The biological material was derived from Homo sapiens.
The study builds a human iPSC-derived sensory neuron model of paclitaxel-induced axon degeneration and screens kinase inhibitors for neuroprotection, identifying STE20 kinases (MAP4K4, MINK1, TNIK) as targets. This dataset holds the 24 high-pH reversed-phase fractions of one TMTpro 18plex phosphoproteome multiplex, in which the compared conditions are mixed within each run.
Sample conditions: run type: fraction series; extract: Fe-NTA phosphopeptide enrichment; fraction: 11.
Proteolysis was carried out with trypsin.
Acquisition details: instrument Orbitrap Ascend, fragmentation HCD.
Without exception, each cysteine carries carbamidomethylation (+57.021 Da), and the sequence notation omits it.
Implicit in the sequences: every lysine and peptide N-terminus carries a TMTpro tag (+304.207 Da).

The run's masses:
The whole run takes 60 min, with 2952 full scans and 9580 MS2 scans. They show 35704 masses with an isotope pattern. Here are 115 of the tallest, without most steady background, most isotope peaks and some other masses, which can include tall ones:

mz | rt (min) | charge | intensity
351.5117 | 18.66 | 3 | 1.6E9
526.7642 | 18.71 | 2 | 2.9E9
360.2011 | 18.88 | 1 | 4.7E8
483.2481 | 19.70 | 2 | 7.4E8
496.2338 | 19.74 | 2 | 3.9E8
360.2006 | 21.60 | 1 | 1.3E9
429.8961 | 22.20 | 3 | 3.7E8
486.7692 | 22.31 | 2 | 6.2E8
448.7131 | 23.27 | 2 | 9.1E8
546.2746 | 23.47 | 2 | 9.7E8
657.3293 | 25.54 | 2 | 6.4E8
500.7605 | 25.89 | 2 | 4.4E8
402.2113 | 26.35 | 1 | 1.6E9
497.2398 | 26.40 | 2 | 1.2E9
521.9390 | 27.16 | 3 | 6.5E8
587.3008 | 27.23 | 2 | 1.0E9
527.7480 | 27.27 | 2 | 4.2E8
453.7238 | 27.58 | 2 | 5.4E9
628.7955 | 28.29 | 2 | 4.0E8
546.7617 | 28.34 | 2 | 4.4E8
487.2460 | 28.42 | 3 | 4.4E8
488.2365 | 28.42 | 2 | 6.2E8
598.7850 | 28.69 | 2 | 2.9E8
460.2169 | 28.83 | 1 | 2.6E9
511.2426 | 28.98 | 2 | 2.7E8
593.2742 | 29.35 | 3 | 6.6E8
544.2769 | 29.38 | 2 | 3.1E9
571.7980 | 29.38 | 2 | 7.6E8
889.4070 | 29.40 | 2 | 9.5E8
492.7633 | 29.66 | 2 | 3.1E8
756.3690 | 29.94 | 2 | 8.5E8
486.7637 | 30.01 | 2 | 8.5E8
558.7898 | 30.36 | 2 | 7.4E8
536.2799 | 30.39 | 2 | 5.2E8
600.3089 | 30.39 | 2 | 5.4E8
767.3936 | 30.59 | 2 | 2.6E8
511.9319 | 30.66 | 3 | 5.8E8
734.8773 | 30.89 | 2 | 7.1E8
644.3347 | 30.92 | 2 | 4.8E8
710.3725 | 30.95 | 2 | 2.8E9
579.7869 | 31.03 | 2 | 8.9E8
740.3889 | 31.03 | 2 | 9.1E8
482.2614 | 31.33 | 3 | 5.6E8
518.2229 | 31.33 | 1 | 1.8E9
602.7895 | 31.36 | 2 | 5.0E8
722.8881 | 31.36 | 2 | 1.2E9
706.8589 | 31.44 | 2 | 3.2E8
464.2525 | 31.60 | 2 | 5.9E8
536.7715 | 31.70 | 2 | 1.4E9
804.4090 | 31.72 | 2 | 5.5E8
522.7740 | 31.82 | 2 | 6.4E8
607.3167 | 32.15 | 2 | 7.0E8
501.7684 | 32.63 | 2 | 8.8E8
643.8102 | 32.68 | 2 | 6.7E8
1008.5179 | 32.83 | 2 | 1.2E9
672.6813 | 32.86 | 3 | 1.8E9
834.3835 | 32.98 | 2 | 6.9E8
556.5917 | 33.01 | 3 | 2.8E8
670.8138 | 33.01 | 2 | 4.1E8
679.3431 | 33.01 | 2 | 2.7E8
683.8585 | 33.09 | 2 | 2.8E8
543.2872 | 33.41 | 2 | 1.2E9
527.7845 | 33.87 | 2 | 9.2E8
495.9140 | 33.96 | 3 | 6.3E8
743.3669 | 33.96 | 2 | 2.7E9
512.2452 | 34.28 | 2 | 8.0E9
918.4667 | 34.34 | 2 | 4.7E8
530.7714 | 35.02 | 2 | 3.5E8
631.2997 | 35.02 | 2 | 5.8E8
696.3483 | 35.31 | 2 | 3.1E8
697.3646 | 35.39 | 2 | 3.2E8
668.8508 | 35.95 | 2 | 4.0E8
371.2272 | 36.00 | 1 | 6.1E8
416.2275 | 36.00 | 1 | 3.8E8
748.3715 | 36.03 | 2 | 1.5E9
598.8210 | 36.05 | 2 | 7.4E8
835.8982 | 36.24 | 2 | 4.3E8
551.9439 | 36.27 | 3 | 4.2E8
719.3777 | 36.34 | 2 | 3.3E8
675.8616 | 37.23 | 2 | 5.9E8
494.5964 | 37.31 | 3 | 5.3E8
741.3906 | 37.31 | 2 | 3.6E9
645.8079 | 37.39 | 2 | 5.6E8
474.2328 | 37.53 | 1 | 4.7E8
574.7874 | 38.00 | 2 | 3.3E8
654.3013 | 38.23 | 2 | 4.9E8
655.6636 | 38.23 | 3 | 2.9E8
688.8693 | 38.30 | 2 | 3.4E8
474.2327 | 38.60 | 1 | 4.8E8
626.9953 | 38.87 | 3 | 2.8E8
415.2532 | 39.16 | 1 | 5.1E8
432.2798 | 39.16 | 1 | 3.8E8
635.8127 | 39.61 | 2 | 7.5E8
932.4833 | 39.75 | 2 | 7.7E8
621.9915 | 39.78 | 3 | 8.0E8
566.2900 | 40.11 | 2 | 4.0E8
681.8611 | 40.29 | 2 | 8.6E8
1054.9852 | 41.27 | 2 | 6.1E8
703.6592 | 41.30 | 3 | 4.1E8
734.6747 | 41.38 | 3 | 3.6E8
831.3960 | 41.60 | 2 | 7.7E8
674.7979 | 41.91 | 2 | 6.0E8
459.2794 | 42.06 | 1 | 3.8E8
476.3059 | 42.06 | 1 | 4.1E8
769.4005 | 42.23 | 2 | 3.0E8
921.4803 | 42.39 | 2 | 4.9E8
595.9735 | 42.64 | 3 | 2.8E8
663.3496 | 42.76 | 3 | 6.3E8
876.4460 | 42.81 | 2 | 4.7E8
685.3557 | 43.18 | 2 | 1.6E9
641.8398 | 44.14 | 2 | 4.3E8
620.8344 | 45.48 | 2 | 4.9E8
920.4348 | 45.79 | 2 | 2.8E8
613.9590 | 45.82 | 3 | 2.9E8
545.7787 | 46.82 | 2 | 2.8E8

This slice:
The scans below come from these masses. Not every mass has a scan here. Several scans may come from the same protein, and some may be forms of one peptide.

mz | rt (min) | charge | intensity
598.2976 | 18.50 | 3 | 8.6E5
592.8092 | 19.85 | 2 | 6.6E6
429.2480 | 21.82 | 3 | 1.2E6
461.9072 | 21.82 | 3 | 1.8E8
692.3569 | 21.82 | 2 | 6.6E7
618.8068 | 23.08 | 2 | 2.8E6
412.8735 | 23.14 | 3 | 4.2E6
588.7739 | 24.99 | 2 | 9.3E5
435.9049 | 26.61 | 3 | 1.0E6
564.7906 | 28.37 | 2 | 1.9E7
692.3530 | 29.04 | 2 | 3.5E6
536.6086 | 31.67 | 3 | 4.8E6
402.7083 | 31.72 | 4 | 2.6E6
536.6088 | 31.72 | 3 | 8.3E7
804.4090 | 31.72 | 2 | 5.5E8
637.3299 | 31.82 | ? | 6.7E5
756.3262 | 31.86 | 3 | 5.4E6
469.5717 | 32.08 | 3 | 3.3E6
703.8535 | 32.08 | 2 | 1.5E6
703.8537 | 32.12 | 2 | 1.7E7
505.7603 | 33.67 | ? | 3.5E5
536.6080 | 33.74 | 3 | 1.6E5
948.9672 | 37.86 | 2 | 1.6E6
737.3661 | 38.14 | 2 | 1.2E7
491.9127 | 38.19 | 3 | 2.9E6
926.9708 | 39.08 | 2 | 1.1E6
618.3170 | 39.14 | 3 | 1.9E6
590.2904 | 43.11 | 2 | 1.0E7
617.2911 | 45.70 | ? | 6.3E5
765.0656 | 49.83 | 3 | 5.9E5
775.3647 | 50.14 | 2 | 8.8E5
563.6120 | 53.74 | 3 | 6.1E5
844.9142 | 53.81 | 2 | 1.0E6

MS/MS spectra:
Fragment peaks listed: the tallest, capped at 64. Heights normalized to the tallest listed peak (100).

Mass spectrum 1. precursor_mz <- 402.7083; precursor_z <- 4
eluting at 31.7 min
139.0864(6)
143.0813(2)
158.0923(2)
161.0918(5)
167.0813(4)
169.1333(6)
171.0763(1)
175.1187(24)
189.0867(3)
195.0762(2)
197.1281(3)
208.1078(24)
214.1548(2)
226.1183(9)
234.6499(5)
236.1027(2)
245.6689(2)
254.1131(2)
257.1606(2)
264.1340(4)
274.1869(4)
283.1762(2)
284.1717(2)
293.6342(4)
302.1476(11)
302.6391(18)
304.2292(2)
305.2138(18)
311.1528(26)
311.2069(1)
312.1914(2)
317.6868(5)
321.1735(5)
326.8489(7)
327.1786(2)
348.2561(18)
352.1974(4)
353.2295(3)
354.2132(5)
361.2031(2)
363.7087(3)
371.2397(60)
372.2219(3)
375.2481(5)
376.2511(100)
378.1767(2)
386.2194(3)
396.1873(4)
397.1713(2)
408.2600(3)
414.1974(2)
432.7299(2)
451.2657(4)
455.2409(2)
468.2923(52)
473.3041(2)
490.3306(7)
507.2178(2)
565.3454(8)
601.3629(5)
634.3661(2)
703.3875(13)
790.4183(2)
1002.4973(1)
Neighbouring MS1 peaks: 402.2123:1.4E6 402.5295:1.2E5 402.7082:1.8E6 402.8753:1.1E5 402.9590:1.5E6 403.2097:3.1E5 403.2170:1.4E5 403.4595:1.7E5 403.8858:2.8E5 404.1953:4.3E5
Candidate: APQTSSS(+79.97)PPPVR (0.90)
Peak labels: y1 at 175.1187, y2 at 274.1869, y3 at 371.2397, y4 at 468.2923, y4^2+ at 234.6499, y5 at 565.3454, y5^2+ at 283.1762, b1 at 376.2511, b2 at 473.3041, b3 at 601.3629, y1-NH3 at 158.0923, y2-NH3 at 257.1606, y3-H2O at 353.2295, y3-NH3 at 354.2132, y4-NH3 at 451.2657, y6-H3PO4 at 634.3661, y6-H3PO4^2+ at 317.6868, y7-H3PO4^2+ at 361.2031, y9-H3PO4^2+ at 455.2409, a1 at 348.2561, TS-CO internal at 161.0918, PV-CO internal at 169.1333, TS-H2O internal at 171.0763, TS internal at 189.0867, PV internal at 197.1281, PQ internal at 226.1183, PQTS internal at 414.1974, intact tag at 305.2138

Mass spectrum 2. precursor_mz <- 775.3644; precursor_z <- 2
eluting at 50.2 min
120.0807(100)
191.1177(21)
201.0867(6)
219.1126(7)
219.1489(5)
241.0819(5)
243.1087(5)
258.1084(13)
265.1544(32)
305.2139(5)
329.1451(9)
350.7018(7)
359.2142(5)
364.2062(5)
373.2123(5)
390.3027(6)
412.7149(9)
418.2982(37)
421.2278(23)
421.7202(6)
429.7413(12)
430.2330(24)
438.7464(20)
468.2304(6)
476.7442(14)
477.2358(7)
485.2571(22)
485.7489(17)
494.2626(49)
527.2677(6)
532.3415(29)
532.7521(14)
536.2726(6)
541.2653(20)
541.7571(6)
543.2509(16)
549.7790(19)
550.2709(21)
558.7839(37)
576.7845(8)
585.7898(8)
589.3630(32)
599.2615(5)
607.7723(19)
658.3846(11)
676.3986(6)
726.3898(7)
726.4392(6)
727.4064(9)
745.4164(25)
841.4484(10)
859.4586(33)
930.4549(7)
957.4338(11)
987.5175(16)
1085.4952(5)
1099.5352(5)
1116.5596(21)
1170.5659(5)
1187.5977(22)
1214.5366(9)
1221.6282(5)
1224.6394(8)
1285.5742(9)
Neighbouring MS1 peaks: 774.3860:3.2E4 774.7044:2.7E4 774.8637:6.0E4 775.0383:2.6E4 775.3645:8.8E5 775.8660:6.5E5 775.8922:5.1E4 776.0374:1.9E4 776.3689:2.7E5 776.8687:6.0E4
Candidate: INGSS(+79.97)NQEAFV (0.90); else INGS(+79.97)SNQEAFV (0.05)
Peak labels, taking the likeliest candidate: y2 at 265.1544, b1 at 418.2982, b2 at 532.3415, b3 at 589.3630, b4 at 676.3986, b6 at 957.4338, b7 at 1085.4952, b8 at 1214.5366, b9 at 1285.5742, b4-H2O at 658.3846, b5-H3PO4 at 745.4164, b6-H3PO4 at 859.4586, b7-H3PO4 at 987.5175, b8-H3PO4 at 1116.5596, b9-H3PO4 at 1187.5977, a1 at 390.3027, AF-CO internal at 191.1177, EA internal at 201.0867, AF internal at 219.1126, NQ internal at 243.1087, QE internal at 258.1084, QEA internal at 329.1451, immonium F at 120.0807, intact tag at 305.2139

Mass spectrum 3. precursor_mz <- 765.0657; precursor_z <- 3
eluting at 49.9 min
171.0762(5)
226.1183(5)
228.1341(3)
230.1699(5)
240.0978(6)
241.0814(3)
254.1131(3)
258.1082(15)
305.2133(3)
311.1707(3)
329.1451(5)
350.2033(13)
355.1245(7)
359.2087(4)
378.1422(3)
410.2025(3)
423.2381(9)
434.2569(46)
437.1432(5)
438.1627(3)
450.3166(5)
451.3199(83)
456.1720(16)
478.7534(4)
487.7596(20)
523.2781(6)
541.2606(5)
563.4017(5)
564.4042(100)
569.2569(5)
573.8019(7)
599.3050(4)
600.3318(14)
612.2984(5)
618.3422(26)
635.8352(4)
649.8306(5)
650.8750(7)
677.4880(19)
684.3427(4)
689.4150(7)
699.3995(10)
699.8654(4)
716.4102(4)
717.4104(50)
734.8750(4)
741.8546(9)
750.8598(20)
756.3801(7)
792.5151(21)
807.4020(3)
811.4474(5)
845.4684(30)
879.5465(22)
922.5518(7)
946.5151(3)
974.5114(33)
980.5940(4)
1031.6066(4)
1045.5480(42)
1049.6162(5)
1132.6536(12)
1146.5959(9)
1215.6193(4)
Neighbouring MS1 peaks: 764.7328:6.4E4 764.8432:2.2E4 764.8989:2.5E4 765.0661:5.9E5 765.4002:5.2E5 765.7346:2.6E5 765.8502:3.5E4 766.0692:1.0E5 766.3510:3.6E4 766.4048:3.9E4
Candidate: EPSVQEATS(+79.97)TSDILK (0.95)
Peak labels: y1 at 451.3199, y2 at 564.4042, y3 at 677.4880, y4 at 792.5151, y5 at 879.5465, y6 at 980.5940, b1 at 434.2569, b3 at 618.3422, b4 at 717.4104, b5 at 845.4684, b6 at 974.5114, b7 at 1045.5480, b8 at 1146.5959, y7-H3PO4 at 1049.6162, b3-H2O at 600.3318, b4-H2O at 699.3995, b9-H3PO4 at 1215.6193, a4 at 689.4150, a6 at 946.5151, VQ internal at 228.1341, QE-H2O internal at 240.0978, QE internal at 258.1082, QEA internal at 329.1451, PSVQE internal at 541.2606, PSVQEA internal at 612.2984, intact tag at 305.2133

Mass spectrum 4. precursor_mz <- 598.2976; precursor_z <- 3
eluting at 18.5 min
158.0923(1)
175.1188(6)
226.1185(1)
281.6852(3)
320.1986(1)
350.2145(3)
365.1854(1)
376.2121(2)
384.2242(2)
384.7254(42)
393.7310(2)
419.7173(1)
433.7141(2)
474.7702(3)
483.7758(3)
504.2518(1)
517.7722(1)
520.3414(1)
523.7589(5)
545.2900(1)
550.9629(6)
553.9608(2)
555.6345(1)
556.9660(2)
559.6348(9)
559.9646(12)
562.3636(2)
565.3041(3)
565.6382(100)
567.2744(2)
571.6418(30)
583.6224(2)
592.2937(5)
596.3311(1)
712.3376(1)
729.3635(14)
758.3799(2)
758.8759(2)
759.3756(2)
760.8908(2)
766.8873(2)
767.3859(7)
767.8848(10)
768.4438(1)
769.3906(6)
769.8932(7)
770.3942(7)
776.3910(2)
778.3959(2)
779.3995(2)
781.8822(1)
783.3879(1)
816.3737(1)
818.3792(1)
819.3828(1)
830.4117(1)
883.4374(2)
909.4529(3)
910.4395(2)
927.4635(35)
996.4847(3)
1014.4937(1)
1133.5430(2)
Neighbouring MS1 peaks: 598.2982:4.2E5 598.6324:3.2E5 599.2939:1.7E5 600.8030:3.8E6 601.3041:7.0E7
Candidate: TRHS(+79.97)PTPQQSNR (0.99)
Peak labels: y1 at 175.1188, y4 at 504.2518, y6 at 729.3635, y6^2+ at 365.1854, y7 at 830.4117, y8 at 927.4635, b2 at 562.3636, b2^2+ at 281.6852, b3^2+ at 350.2145, b4^2+ at 433.7141, y1-NH3 at 158.0923, y6-NH3 at 712.3376, y8-H2O at 909.4529, y8-NH3 at 910.4395, y9-H3PO4 at 996.4847, y10-H3PO4 at 1133.5430, y10-H3PO4^2+ at 567.2744, b4-H3PO4 at 768.4438, b4-H3PO4^2+ at 384.7254, b6-H3PO4^2+ at 483.7758, b6-H2O^2+ at 523.7589, b8-H3PO4^2+ at 596.3311, b11-H3PO4^2+ at 760.8908, precursor-H3PO4^3+ at 565.6382, precursor-H2O^3+ at 592.2937, PQ internal at 226.1185

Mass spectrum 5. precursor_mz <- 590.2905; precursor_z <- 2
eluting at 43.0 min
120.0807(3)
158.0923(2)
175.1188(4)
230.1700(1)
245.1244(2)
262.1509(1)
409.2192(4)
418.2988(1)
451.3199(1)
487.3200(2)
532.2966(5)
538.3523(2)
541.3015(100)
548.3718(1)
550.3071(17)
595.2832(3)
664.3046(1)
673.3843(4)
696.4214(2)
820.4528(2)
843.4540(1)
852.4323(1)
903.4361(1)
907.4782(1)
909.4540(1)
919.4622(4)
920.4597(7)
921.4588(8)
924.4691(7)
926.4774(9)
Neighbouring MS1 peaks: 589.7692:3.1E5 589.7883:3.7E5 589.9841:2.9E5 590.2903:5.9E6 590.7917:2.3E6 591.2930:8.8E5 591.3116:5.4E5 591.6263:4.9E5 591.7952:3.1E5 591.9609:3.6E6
Candidate: LS(+79.97)GEFSR (0.95)
Peak labels: y1 at 175.1188, y2 at 262.1509, y3 at 409.2192, y5 at 595.2832, b1 at 418.2988, y1-NH3 at 158.0923, y2-NH3 at 245.1244, y6-H3PO4 at 664.3046, b2-H3PO4 at 487.3200, b4-H3PO4 at 673.3843, b5-H3PO4 at 820.4528, b6-H3PO4 at 907.4782, precursor-H3PO4^2+ at 541.3015, immonium F at 120.0807

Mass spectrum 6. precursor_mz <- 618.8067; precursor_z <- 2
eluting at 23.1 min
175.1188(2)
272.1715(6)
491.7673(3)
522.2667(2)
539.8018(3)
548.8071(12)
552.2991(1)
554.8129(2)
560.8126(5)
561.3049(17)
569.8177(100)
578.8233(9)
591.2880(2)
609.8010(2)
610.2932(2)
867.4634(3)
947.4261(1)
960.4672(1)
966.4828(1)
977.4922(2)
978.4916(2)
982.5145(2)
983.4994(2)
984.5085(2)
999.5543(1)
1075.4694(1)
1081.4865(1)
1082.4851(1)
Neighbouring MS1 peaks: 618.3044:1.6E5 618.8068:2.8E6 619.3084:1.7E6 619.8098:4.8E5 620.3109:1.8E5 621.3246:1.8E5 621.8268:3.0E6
Candidate: SRS(+79.97)YSPR (0.65); else S(+79.97)RSYSPR (0.30); else SRSYS(+79.97)PR (0.05)
Peak labels, taking the likeliest candidate: y1 at 175.1188, y2 at 272.1715, y4 at 522.2667, y5-H3PO4 at 591.2880, b5-H3PO4 at 867.4634, b5-H2O at 947.4261, precursor-H3PO4^2+ at 569.8177, precursor-H2O^2+ at 609.8010, precursor-NH3^2+ at 610.2932

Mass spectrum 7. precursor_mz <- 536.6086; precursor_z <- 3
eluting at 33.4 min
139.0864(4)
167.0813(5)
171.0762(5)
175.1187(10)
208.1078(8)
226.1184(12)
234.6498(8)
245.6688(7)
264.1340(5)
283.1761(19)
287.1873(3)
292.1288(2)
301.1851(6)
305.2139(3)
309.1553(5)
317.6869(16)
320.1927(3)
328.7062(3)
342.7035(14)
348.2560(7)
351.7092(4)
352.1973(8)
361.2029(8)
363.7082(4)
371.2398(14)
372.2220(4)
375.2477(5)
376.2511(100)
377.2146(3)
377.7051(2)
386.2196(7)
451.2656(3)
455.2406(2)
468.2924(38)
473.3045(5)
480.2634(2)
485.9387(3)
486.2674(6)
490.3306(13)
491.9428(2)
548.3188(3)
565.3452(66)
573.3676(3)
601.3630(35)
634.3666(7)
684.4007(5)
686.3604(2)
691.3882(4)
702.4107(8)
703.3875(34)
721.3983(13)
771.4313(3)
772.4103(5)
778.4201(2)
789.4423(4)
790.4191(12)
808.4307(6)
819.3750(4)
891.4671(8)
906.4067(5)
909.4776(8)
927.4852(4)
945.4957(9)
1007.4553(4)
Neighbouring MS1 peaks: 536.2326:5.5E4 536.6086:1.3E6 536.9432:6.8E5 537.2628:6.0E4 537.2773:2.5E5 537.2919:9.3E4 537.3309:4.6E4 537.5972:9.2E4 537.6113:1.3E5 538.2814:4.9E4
The same neutral mass as scan 1, in a different charge state, but 2 min later. Recurring here: that scan's b2, b3, y1, y3, y4, y4^2+, y5 and y5^2+.
Candidate: APQTSSS(+79.97)PPPVR (0.99)
Peak labels: y1 at 175.1187, y3 at 371.2398, y4 at 468.2924, y4^2+ at 234.6498, y5 at 565.3452, y5^2+ at 283.1761, y7 at 819.3750, y8 at 906.4067, y9 at 1007.4553, b1 at 376.2511, b2 at 473.3045, b3 at 601.3630, b4 at 702.4107, b5 at 789.4423, y4-NH3 at 451.2656, y5-NH3 at 548.3188, y6-H3PO4 at 634.3666, y6-H3PO4^2+ at 317.6869, y7-H3PO4 at 721.3983, y7-H3PO4^2+ at 361.2029, y8-H3PO4 at 808.4307, y9-H3PO4 at 909.4776, y9-H3PO4^2+ at 455.2406, b4-H2O at 684.4007, b5-H2O at 771.4313, b5-NH3 at 772.4103, b7-H3PO4 at 945.4957, a1 at 348.2560, a3 at 573.3676, PQ internal at 226.1184, intact tag at 305.2139

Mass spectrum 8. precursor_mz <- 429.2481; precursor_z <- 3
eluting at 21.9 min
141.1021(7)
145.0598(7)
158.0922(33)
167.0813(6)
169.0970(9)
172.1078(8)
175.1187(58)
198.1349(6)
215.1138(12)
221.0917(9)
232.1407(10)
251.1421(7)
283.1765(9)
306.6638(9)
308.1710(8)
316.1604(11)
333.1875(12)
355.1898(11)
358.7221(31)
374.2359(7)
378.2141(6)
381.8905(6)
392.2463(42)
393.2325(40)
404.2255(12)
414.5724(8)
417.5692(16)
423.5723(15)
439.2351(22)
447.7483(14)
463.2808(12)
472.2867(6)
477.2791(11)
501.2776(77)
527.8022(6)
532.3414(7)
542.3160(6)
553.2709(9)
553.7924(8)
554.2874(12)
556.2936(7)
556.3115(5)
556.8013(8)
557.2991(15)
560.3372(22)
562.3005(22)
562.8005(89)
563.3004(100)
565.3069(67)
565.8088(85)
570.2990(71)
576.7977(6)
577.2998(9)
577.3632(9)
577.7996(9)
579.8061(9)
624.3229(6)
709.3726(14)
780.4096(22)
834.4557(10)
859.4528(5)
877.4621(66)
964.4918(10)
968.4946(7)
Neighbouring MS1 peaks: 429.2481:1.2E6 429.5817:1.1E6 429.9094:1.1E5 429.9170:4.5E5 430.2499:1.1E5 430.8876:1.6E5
Candidate: SPARS(-18.01)PATGR (0.90)
Peak labels: y1 at 175.1187, y2 at 232.1407, y3 at 333.1875, y4 at 404.2255, y5 at 501.2776, y5^2+ at 251.1421, y6 at 570.2990, y9^2+ at 447.7483, b1 at 392.2463, b3 at 560.3372, b4^2+ at 358.7221, b5^2+ at 393.2325, b7^2+ at 477.2791, b8^2+ at 527.8022, b9^2+ at 556.3115, y1-NH3 at 158.0922, y2-NH3 at 215.1138, y3-NH3 at 316.1604, y6-NH3 at 553.2709, y7-NH3 at 709.3726, y7-NH3^2+ at 355.1898, y8-NH3 at 780.4096, y9-NH3 at 877.4621, y9-NH3^2+ at 439.2351, a3 at 532.3414, precursor-NH3^3+ at 423.5723, PA-CO internal at 141.1021, S(-18.01)P internal at 167.0813, PA internal at 169.0970

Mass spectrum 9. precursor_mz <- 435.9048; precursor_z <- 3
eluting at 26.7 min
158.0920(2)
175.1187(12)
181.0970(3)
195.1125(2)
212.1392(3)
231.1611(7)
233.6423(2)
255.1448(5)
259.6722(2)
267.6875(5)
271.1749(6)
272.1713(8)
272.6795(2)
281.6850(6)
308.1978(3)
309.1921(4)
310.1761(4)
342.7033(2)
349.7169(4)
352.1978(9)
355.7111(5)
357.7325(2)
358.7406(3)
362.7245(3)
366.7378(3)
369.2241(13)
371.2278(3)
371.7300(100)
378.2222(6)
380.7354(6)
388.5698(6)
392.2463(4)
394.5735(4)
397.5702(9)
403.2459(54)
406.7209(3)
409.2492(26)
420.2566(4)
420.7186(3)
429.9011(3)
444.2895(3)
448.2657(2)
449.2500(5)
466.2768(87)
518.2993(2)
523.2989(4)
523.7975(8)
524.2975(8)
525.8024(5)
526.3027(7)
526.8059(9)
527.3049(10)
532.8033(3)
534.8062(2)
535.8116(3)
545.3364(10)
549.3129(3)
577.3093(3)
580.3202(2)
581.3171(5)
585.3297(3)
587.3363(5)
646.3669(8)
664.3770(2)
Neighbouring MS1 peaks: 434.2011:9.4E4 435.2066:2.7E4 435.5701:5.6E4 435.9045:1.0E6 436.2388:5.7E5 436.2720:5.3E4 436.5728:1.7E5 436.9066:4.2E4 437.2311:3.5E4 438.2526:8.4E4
Candidate: RTPT(+79.97)PPPR (0.95); else RT(+79.97)PTPPPR (0.05)
Peak labels, taking the likeliest candidate: y1 at 175.1187, y2 at 272.1713, y3 at 369.2241, y4 at 466.2768, y4^2+ at 233.6423, b1^2+ at 231.1611, b2^2+ at 281.6850, b4^2+ at 420.7186, y1-NH3 at 158.0920, y2-NH3 at 255.1448, y3-NH3 at 352.1978, y4-H2O at 448.2657, y4-NH3 at 449.2500, y5-H3PO4 at 549.3129, y6-H3PO4 at 646.3669, b2-NH3 at 545.3364, b2-H2O^2+ at 272.6795, b4-H3PO4^2+ at 371.7300, b5-H3PO4^2+ at 420.2566, precursor-H3PO4^3+ at 403.2459, precursor-H2O^3+ at 429.9011, PP internal at 195.1125

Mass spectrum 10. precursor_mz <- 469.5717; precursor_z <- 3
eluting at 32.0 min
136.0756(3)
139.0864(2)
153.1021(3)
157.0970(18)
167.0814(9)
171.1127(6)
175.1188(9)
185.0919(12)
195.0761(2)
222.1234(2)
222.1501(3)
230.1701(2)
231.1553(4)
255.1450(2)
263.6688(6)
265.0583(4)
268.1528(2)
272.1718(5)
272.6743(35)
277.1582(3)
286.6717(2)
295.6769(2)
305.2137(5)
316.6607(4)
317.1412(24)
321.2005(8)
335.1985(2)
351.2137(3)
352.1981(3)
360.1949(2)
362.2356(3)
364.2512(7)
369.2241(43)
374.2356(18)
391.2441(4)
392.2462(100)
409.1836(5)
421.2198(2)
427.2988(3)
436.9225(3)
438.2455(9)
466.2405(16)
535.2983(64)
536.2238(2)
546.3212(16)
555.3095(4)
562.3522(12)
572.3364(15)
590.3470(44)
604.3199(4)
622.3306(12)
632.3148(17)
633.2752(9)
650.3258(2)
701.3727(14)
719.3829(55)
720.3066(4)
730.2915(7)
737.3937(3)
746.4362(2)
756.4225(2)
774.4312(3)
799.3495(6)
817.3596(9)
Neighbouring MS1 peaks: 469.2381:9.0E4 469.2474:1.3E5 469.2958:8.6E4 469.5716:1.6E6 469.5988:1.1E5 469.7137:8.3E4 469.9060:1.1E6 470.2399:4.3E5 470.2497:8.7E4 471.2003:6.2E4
Candidate: SPTPSPS(+79.97)PPR (0.99)
Peak labels: y1 at 175.1188, y2 at 272.1718, y3 at 369.2241, y4 at 536.2238, y5 at 633.2752, y5^2+ at 317.1412, y6 at 720.3066, y7 at 817.3596, y7^2+ at 409.1836, b1 at 392.2462, b3 at 590.3470, b5 at 774.4312, y2-NH3 at 255.1450, y3-H2O at 351.2137, y3-NH3 at 352.1981, y4-H3PO4 at 438.2455, y5-H3PO4 at 535.2983, y5-H3PO4^2+ at 268.1528, y6-H3PO4 at 622.3306, y7-H3PO4 at 719.3829, y7-H2O at 799.3495, y7-H3PO4^2+ at 360.1949, b3-H2O at 572.3364, b5-H2O at 756.4225, a1 at 364.2512, a3 at 562.3522, a5 at 746.4362, PS-CO internal at 157.0970, PS-H2O internal at 167.0814, PS internal at 185.0919, PS(+79.97) internal at 265.0583, intact tag at 305.2137

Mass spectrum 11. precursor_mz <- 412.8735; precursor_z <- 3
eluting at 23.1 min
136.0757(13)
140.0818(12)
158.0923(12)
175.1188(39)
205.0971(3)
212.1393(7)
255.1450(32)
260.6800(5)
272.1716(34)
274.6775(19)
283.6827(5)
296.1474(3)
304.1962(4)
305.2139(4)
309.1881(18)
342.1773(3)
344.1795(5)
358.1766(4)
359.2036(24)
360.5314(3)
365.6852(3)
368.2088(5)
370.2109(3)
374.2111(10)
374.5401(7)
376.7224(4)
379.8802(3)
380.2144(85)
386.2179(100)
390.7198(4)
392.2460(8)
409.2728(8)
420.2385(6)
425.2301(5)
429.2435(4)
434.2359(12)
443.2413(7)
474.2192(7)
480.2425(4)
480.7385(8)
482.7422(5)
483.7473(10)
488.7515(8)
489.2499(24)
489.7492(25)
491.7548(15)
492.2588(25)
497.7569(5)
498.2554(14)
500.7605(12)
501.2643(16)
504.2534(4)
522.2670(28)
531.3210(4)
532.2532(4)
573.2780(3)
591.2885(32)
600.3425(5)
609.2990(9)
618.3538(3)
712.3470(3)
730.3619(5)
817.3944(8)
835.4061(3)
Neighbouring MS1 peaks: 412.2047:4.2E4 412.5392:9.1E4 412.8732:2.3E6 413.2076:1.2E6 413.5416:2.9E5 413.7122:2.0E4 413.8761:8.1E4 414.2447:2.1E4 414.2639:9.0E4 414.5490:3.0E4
Candidate: SRS(+79.97)YSPR (0.99)
Peak labels: y1 at 175.1188, y2 at 272.1716, y3 at 359.2036, y4 at 522.2670, b1 at 392.2460, b2^2+ at 274.6775, b3^2+ at 358.1766, y1-NH3 at 158.0923, y2-NH3 at 255.1450, y3-NH3 at 342.1773, y4-H2O at 504.2534, y5-H3PO4 at 591.2885, y5-H3PO4^2+ at 296.1474, b2-NH3 at 531.3210, b3-H3PO4^2+ at 309.1881, b4-H3PO4^2+ at 390.7198, b5-H3PO4^2+ at 434.2359, b5-H2O^2+ at 474.2192, precursor-H3PO4^3+ at 380.2144, immonium Y at 136.0757, intact tag at 305.2139

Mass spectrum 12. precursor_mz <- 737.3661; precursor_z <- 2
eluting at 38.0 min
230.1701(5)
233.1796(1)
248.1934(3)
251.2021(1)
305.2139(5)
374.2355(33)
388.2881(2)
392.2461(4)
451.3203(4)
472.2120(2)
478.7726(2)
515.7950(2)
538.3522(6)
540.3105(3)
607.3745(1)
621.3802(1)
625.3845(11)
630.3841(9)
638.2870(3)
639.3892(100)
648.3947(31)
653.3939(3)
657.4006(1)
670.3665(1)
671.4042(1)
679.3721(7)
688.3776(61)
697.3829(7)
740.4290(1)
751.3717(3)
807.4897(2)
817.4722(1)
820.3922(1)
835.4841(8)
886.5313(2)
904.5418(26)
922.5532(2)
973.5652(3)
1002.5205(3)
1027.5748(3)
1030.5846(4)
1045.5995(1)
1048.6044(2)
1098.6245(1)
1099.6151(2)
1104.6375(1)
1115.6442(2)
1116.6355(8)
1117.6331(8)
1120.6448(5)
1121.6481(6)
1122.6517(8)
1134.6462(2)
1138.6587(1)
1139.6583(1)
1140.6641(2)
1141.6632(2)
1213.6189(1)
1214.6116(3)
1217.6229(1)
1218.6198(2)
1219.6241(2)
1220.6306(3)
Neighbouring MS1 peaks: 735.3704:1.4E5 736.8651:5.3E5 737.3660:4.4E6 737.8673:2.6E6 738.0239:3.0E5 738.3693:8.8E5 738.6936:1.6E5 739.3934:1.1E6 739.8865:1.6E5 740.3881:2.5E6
Candidate: S(+79.97)PS(+79.97)LSSK (0.90); else S(+79.97)PSLS(+79.97)SK (0.10)
Peak labels, taking the likeliest candidate: y1 at 451.3203, y2 at 538.3522, y3 at 625.3845, y6 at 1002.5205, b1 at 472.2120, y3-H2O at 607.3745, y5-H3PO4 at 807.4897, y6-H3PO4 at 904.5418, b3-H3PO4 at 638.2870, b4-H3PO4 at 751.3717, precursor-H3PO4^2+ at 688.3776, intact tag at 305.2139

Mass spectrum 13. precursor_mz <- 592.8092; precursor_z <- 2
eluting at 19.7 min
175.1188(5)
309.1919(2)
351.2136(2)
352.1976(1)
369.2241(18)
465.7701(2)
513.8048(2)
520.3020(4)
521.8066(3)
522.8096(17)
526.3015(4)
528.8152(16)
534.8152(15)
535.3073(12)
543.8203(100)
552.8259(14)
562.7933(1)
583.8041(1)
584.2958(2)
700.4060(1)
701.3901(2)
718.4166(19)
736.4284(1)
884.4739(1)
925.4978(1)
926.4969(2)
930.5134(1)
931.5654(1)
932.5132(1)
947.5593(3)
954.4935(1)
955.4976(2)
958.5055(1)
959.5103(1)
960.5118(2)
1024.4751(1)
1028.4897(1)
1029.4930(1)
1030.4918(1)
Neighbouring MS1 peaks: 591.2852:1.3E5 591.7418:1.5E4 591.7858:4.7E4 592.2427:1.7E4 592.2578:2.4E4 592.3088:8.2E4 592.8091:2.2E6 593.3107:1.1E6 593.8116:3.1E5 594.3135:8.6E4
Candidate: RTSS(+79.97)PPR (0.75)
Peak labels: y1 at 175.1188, y3 at 369.2241, y3-H2O at 351.2136, y3-NH3 at 352.1976, b4-H3PO4 at 718.4166, precursor-H3PO4^2+ at 543.8203, precursor-H2O^2+ at 583.8041, precursor-NH3^2+ at 584.2958

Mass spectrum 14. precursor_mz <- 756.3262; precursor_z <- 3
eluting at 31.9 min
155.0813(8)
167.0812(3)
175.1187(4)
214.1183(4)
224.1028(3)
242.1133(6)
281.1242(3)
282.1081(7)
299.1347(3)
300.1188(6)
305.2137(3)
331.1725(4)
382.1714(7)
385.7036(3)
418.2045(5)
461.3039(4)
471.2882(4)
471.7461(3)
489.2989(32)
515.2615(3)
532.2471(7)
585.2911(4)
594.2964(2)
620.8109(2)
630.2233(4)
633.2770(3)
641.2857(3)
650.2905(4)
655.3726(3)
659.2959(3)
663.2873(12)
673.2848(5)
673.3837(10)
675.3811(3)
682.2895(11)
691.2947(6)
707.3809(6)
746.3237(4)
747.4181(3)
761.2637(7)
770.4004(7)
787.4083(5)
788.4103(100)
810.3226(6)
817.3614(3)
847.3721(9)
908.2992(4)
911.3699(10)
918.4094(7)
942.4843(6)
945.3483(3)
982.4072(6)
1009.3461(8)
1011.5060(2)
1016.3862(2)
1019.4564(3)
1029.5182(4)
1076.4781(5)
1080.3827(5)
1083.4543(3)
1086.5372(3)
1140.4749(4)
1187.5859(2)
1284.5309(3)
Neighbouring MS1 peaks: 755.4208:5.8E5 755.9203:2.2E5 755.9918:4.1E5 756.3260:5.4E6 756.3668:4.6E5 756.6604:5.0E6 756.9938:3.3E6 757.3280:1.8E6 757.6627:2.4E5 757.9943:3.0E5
Candidate: PSPSDPGSGTATM(+15.99)MNSS(+79.97)SR (0.50); else PSPSDPGSGTATM(+15.99)MNSSS(+79.97)R (0.40); else PSPSDPGSGTATM(+15.99)MNS(+79.97)SSR (0.10)
Peak labels, taking the likeliest candidate: y1 at 175.1187, y5 at 630.2233, y6 at 761.2637, y7 at 908.2992, y8 at 1009.3461, y9 at 1080.3827, b2 at 489.2989, b4 at 673.3837, b5 at 788.4103, b7 at 942.4843, b8 at 1029.5182, b9 at 1086.5372, b10 at 1187.5859, y3-H3PO4 at 331.1725, y4-H3PO4 at 418.2045, y5-H3PO4 at 532.2471, y6-H3PO4 at 663.2873, y7-H3PO4 at 810.3226, y8-H3PO4 at 911.3699, y8-CH4SO at 945.3483, y9-H3PO4 at 982.4072, y9-CH4SO at 1016.3862, y10-H3PO4 at 1083.4543, y11-H3PO4 at 1140.4749, y13-H3PO4 at 1284.5309, y14-H3PO4^2+ at 691.2947, b2-H2O at 471.2882, b4-H2O at 655.3726, b5-H2O at 770.4004, b8-H2O at 1011.5060, a2 at 461.3039, PG internal at 155.0813, PGS-H2O internal at 224.1028, PGS internal at 242.1133, PSD-H2O internal at 282.1081, PGSG internal at 299.1347, PSD internal at 300.1188, intact tag at 305.2137

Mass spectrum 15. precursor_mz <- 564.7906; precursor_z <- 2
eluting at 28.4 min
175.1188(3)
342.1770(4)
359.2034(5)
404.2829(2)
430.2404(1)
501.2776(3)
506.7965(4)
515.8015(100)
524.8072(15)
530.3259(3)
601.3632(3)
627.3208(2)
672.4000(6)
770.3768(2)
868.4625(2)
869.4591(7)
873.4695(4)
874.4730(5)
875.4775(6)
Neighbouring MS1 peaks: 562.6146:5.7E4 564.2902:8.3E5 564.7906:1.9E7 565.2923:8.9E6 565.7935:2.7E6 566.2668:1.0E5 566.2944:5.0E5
Candidate: VGS(+79.97)AAPSR (0.99)
Peak labels: y1 at 175.1188, y3 at 359.2034, y4 at 430.2404, y5 at 501.2776, b1 at 404.2829, b5 at 770.3768, y3-NH3 at 342.1770, y7-H3PO4 at 627.3208, b3-H3PO4 at 530.3259, b4-H3PO4 at 601.3632, b5-H3PO4 at 672.4000, precursor-H3PO4^2+ at 515.8015

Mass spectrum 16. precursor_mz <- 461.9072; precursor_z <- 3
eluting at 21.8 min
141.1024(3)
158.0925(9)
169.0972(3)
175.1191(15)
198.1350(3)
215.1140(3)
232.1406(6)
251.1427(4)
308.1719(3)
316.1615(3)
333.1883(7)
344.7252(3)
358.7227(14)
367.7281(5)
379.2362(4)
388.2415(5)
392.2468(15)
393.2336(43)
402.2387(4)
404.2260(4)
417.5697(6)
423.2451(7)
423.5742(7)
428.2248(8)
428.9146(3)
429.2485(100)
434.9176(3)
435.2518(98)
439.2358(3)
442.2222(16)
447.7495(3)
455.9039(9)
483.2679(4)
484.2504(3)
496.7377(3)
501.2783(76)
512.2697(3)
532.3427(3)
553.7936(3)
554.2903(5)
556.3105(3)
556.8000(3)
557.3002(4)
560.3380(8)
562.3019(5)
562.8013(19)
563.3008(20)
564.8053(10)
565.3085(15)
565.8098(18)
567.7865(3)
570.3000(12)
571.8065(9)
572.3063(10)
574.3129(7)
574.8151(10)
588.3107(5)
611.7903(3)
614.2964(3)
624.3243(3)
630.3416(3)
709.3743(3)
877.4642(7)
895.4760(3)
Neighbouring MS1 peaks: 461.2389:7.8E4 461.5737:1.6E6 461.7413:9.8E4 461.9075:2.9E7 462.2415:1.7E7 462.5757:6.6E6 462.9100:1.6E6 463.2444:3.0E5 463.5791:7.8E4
Relative to scan 8, the neutral mass is about 97.98 Da heavier. The peaks in common include scan 8's b3, b4^2+, y1, y2, y3, y4, y5 and y5^2+. Shifted by that mass, divided by the ion's charge: that scan's b5^2+ to 442.2222, y9^2+ to 496.7377.
Candidate: SPARS(+79.97)PATGR (0.99)
Peak labels: y1 at 175.1191, y2 at 232.1406, y3 at 333.1883, y4 at 404.2260, y5 at 501.2783, y5^2+ at 251.1427, y9^2+ at 496.7377, b1 at 392.2468, b3 at 560.3380, b4^2+ at 358.7227, b5^2+ at 442.2222, y1-NH3 at 158.0925, y2-NH3 at 215.1140, y3-NH3 at 316.1615, y5-H2O at 483.2679, y5-NH3 at 484.2504, y6-H3PO4 at 570.3000, y9-H3PO4^2+ at 447.7495, b5-H3PO4^2+ at 393.2336, b8-H2O^2+ at 567.7865, b9-H3PO4^2+ at 556.3105, a3 at 532.3427, precursor-H3PO4^3+ at 429.2485, precursor-H2O^3+ at 455.9039, PA-CO internal at 141.1024, PA internal at 169.0972

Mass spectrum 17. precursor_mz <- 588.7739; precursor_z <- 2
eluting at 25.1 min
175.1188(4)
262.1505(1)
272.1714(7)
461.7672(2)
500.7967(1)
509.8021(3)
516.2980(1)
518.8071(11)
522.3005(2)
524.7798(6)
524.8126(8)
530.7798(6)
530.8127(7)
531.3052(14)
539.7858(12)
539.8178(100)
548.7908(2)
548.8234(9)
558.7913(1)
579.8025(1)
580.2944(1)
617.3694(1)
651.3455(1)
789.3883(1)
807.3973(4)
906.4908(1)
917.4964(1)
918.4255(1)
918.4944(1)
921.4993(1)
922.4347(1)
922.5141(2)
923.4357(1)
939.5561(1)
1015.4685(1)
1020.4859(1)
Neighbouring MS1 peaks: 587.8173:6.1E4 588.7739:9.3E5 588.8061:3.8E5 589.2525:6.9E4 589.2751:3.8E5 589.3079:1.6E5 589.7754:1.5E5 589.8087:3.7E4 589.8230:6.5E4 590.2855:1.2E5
Candidate: SMQSS(+79.97)PR (0.75); else SMQS(+79.97)SPR (0.15)
Peak labels, taking the likeliest candidate: y1 at 175.1188, y2 at 272.1714, b3 at 651.3455, b5-H3PO4 at 807.3973, precursor-H3PO4^2+ at 539.7858

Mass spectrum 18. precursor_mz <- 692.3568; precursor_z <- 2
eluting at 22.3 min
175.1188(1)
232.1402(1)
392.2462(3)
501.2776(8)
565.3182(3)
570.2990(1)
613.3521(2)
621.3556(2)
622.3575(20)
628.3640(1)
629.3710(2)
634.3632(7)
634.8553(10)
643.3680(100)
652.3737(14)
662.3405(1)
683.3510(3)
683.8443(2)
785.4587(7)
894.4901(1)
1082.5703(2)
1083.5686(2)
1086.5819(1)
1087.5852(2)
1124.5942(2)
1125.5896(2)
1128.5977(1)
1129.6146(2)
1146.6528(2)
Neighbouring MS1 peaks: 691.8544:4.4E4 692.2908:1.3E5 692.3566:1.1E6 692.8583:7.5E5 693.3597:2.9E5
The same neutral mass as scan 16, at another charge. Shared peaks include scan 16's b1, y1, y2 and y5.
Candidate: SPARS(+79.97)PATGR (0.99)
Peak labels: y1 at 175.1188, y2 at 232.1402, y5 at 501.2776, b1 at 392.2462, y6-H3PO4 at 570.2990, y9-H3PO4 at 894.4901, b5-H3PO4 at 785.4587, precursor-H3PO4^2+ at 643.3680, precursor-H2O^2+ at 683.3510, precursor-NH3^2+ at 683.8443

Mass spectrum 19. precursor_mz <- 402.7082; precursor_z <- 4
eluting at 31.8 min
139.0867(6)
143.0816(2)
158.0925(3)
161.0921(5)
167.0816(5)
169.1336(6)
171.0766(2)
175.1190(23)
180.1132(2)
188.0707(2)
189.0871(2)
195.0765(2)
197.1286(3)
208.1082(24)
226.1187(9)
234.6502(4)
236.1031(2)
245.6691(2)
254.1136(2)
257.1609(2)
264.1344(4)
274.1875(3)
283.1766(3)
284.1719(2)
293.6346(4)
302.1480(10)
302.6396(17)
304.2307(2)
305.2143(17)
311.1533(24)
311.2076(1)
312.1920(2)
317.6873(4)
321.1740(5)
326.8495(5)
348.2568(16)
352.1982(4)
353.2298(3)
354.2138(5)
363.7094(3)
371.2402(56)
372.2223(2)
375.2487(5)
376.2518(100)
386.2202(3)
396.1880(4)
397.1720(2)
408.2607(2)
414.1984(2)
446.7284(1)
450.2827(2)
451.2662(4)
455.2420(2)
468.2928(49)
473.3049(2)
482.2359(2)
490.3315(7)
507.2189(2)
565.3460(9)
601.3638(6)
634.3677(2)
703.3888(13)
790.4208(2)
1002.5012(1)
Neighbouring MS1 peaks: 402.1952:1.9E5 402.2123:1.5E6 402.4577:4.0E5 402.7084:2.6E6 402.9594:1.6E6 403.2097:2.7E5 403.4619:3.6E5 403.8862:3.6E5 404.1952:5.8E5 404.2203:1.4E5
Same neutral mass as scan 7, at another charge, but 2 min earlier. The peaks in common include that scan's b2, b3, y1, y3, y4, y4^2+, y5 and y5^2+.
Candidate: APQTSSS(+79.97)PPPVR (0.80); else APQTS(+79.97)SSPPPVR (0.10); else APQT(+79.97)SSSPPPVR (0.05)
Peak labels, taking the likeliest candidate: y1 at 175.1190, y2 at 274.1875, y3 at 371.2402, y4 at 468.2928, y4^2+ at 234.6502, y5 at 565.3460, y5^2+ at 283.1766, b1 at 376.2518, b2 at 473.3049, b3 at 601.3638, y1-NH3 at 158.0925, y2-NH3 at 257.1609, y3-H2O at 353.2298, y3-NH3 at 354.2138, y4-H2O at 450.2827, y4-NH3 at 451.2662, y6-H3PO4 at 634.3677, y6-H3PO4^2+ at 317.6873, y9-H3PO4^2+ at 455.2420, a1 at 348.2568, TS-CO internal at 161.0921, PV-CO internal at 169.1336, TS-H2O internal at 171.0766, TS internal at 189.0871, PV internal at 197.1286, PQ internal at 226.1187, PQTS internal at 414.1984, intact tag at 305.2143

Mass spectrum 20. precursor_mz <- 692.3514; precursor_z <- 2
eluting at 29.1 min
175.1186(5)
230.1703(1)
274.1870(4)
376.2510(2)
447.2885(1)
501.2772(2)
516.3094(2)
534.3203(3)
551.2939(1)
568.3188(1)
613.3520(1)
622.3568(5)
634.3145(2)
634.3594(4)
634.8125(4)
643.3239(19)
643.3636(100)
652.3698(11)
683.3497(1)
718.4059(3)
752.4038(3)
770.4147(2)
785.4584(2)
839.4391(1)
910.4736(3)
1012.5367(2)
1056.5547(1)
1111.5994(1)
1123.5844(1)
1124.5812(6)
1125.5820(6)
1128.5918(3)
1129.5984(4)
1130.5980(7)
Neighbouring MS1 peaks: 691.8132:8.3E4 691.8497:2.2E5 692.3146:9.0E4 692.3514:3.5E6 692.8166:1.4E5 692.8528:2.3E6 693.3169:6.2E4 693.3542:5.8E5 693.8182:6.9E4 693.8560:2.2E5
Candidate: AASPSPQS(+79.97)VR (0.90)
Peak labels: y1 at 175.1186, y2 at 274.1870, b1 at 376.2510, b2 at 447.2885, b3 at 534.3203, b5 at 718.4059, y5-H3PO4 at 568.3188, y7-H3PO4 at 752.4038, y8-H3PO4 at 839.4391, y9-H3PO4 at 910.4736, b3-H2O at 516.3094, b8-H3PO4 at 1012.5367, b9-H3PO4 at 1111.5994, precursor-H3PO4^2+ at 643.3636, precursor-H2O^2+ at 683.3497

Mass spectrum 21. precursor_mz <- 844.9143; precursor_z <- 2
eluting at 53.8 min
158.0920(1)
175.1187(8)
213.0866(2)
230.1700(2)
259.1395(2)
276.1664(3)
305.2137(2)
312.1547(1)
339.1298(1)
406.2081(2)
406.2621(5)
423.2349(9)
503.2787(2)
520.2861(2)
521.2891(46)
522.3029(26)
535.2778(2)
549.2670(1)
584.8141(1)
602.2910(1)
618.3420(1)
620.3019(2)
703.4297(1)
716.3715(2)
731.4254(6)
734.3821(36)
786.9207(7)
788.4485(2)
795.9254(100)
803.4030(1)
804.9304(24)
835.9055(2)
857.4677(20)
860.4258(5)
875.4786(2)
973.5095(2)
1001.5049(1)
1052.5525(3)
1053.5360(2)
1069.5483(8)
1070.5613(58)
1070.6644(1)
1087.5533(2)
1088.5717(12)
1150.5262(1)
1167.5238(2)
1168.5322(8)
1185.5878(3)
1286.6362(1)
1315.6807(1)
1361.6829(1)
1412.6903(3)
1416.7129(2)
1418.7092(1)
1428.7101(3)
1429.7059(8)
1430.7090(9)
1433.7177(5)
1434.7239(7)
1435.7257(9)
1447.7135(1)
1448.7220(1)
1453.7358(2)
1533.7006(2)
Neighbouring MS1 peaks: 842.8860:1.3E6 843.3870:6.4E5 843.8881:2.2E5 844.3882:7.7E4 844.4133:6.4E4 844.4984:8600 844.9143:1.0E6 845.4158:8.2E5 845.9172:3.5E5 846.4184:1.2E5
Candidate: TDPLGS(+79.97)PDVFTR (0.99)
Peak labels: y1 at 175.1187, y2 at 276.1664, y3 at 423.2349, y4 at 522.3029, y6 at 734.3821, y10 at 1168.5322, b1 at 406.2621, b2 at 521.2891, b3 at 618.3420, b4 at 731.4254, b5 at 788.4485, b8 at 1167.5238, y1-NH3 at 158.0920, y2-NH3 at 259.1395, y3-NH3 at 406.2081, y5-NH3 at 620.3019, y6-H2O at 716.3715, y7-H3PO4 at 803.4030, y8-H3PO4 at 860.4258, y9-H3PO4 at 973.5095, y10-H3PO4 at 1070.5613, y10-H2O at 1150.5262, y11-H3PO4 at 1185.5878, b2-H2O at 503.2787, b6-H3PO4 at 857.4677, b8-H3PO4 at 1069.5483, b10-H3PO4 at 1315.6807, a4 at 703.4297, precursor-H3PO4^2+ at 795.9254, precursor-H2O^2+ at 835.9055, DP internal at 213.0866, PDV internal at 312.1547, intact tag at 305.2137

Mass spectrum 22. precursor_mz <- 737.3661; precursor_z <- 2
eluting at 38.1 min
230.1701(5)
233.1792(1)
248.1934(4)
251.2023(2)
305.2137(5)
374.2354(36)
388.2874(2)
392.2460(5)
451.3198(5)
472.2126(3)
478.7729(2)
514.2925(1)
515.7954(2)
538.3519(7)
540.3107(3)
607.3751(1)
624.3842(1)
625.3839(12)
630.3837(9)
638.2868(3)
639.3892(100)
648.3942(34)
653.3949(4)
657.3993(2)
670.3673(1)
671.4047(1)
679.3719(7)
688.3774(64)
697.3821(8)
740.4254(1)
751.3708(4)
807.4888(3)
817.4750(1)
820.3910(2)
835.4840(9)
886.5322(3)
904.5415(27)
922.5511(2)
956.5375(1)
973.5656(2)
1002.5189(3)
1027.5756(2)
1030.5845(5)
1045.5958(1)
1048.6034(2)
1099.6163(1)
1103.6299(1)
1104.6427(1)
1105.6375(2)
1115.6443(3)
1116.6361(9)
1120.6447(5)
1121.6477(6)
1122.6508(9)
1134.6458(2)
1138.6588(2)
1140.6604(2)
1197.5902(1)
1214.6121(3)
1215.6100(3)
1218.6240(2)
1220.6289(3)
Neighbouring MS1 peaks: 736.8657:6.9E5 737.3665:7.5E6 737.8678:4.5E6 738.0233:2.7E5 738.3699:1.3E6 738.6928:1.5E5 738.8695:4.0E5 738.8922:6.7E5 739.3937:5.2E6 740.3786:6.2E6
The same precursor as scan 12 and at about the same time. Shared peaks include scan 12's b1, y1, y2, y3 and y6.
Candidate: S(+79.97)PS(+79.97)LSSK (0.95)
Peak labels: y1 at 451.3198, y2 at 538.3519, y3 at 625.3839, y6 at 1002.5189, b1 at 472.2126, y3-H2O at 607.3751, y5-H3PO4 at 807.4888, y6-H3PO4 at 904.5415, b3-H3PO4 at 638.2868, b4-H3PO4 at 751.3708, precursor-H3PO4^2+ at 688.3774, intact tag at 305.2137

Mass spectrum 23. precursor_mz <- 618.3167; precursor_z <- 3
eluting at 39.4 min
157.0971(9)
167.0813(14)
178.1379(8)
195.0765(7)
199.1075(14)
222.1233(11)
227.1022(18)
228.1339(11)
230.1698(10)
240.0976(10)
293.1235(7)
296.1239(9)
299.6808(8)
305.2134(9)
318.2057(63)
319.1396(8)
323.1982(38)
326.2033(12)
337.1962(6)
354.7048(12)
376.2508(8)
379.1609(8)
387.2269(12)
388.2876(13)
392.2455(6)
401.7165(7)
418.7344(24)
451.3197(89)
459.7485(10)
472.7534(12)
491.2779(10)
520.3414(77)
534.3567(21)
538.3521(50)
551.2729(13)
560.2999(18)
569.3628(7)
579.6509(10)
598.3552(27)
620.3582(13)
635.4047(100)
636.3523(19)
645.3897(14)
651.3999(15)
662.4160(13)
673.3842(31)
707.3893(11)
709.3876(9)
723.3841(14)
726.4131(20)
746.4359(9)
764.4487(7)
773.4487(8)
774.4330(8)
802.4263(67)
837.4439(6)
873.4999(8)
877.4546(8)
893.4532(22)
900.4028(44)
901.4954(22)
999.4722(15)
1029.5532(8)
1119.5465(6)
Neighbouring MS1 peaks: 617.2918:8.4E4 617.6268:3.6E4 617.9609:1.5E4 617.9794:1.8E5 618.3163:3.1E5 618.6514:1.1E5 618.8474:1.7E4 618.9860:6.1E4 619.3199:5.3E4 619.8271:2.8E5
Candidate: ADS(+79.97)LEVQQM(+15.99)K (0.99)
Peak labels: y1 at 451.3197, y2 at 598.3552, y2^2+ at 299.6808, y3 at 726.4131, b1 at 376.2508, b2 at 491.2779, b5 at 900.4028, b6 at 999.4722, y2-CH4SO at 534.3567, y3-CH4SO at 662.4160, y3-NH3 at 709.3876, y4-NH3 at 837.4439, b3-H3PO4 at 560.2999, b4-H3PO4 at 673.3842, b5-H3PO4 at 802.4263, b6-H3PO4 at 901.4954, b7-H3PO4 at 1029.5532, intact tag at 305.2134

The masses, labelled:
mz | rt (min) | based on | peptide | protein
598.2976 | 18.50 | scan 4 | TRHS(+79.97)PTPQQSNR | SRRM1
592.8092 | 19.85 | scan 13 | RTSS(+79.97)PPR (uncertain) | SRRM1, if the peptide is right
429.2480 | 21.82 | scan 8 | SPARS(-18.01)PATGR | HEPACAM
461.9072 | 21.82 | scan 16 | SPARS(+79.97)PATGR | HEPACAM
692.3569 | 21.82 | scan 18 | SPARS(+79.97)PATGR | HEPACAM
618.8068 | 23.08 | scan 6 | SRS(+79.97)YSPR (site uncertain) | SRRM1 (or a close relative)
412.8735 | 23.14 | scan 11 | SRS(+79.97)YSPR | SRRM1 (or a close relative)
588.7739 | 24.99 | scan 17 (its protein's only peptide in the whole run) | SMQSS(+79.97)PR (site uncertain) | ANKRD31 (or a close relative) (rests on one peptide)
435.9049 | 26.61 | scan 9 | RTPT(+79.97)PPPR (site uncertain) | SRRM1
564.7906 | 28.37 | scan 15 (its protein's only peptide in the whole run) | VGS(+79.97)AAPSR | FAM8A1 (rests on one peptide)
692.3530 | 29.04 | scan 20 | AASPSPQS(+79.97)VR | SRRM1
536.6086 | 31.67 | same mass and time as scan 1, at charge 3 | APQTSSS(+79.97)PPPVR | SRRM1
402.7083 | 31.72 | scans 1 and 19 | APQTSSS(+79.97)PPPVR | SRRM1
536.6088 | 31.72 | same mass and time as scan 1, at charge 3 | APQTSSS(+79.97)PPPVR | SRRM1
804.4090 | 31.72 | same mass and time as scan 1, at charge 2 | APQTSSS(+79.97)PPPVR | SRRM1
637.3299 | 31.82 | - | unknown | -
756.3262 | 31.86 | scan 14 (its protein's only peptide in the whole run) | PSPSDPGSGTATM(+15.99)MNSS(+79.97)SR (site uncertain) | MIA3 (rests on one peptide)
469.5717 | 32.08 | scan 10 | SPTPSPS(+79.97)PPR | SRRM1
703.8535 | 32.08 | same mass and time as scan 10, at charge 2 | SPTPSPS(+79.97)PPR | SRRM1
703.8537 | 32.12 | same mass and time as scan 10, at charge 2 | SPTPSPS(+79.97)PPR | SRRM1
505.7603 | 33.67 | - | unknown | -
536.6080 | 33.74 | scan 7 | APQTSSS(+79.97)PPPVR | SRRM1
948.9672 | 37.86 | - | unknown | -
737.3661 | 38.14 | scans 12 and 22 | S(+79.97)PS(+79.97)LSSK | SRRM1 (or a close relative)
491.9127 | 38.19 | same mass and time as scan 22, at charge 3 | S(+79.97)PS(+79.97)LSSK | SRRM1 (or a close relative)
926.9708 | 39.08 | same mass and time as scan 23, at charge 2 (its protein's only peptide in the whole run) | ADS(+79.97)LEVQQM(+15.99)K | NF2 (rests on one peptide)
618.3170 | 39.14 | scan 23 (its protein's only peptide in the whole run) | ADS(+79.97)LEVQQM(+15.99)K | NF2 (rests on one peptide)
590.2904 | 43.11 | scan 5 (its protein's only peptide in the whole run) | LS(+79.97)GEFSR | ODAD4 (rests on one peptide)
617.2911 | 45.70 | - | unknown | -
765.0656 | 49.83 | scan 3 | EPSVQEATS(+79.97)TSDILK | SRRM1
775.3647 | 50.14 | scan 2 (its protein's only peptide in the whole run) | INGSS(+79.97)NQEAFV (site uncertain) | SLC43A2 (rests on one peptide)
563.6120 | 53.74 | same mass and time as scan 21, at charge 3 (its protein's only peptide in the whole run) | TDPLGS(+79.97)PDVFTR | MBD5 (rests on one peptide)
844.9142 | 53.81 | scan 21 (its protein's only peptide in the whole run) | TDPLGS(+79.97)PDVFTR | MBD5 (rests on one peptide)

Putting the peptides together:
- Scans 1, 3, 4, 6, 7, 9, 10, 11, 12, 19, 20 and 22: 8 peptides of Serine/arginine repetitive matrix protein 1 (SRRM1, Q8IYB3). These scans cover residues 232-246, 306-312, 411-422, 571-578, 653-659, 690-701, 736-745 and 791-800 of its 904 residues. 2 of the peptides could also come from a close relative. Scan 13 may belong here too.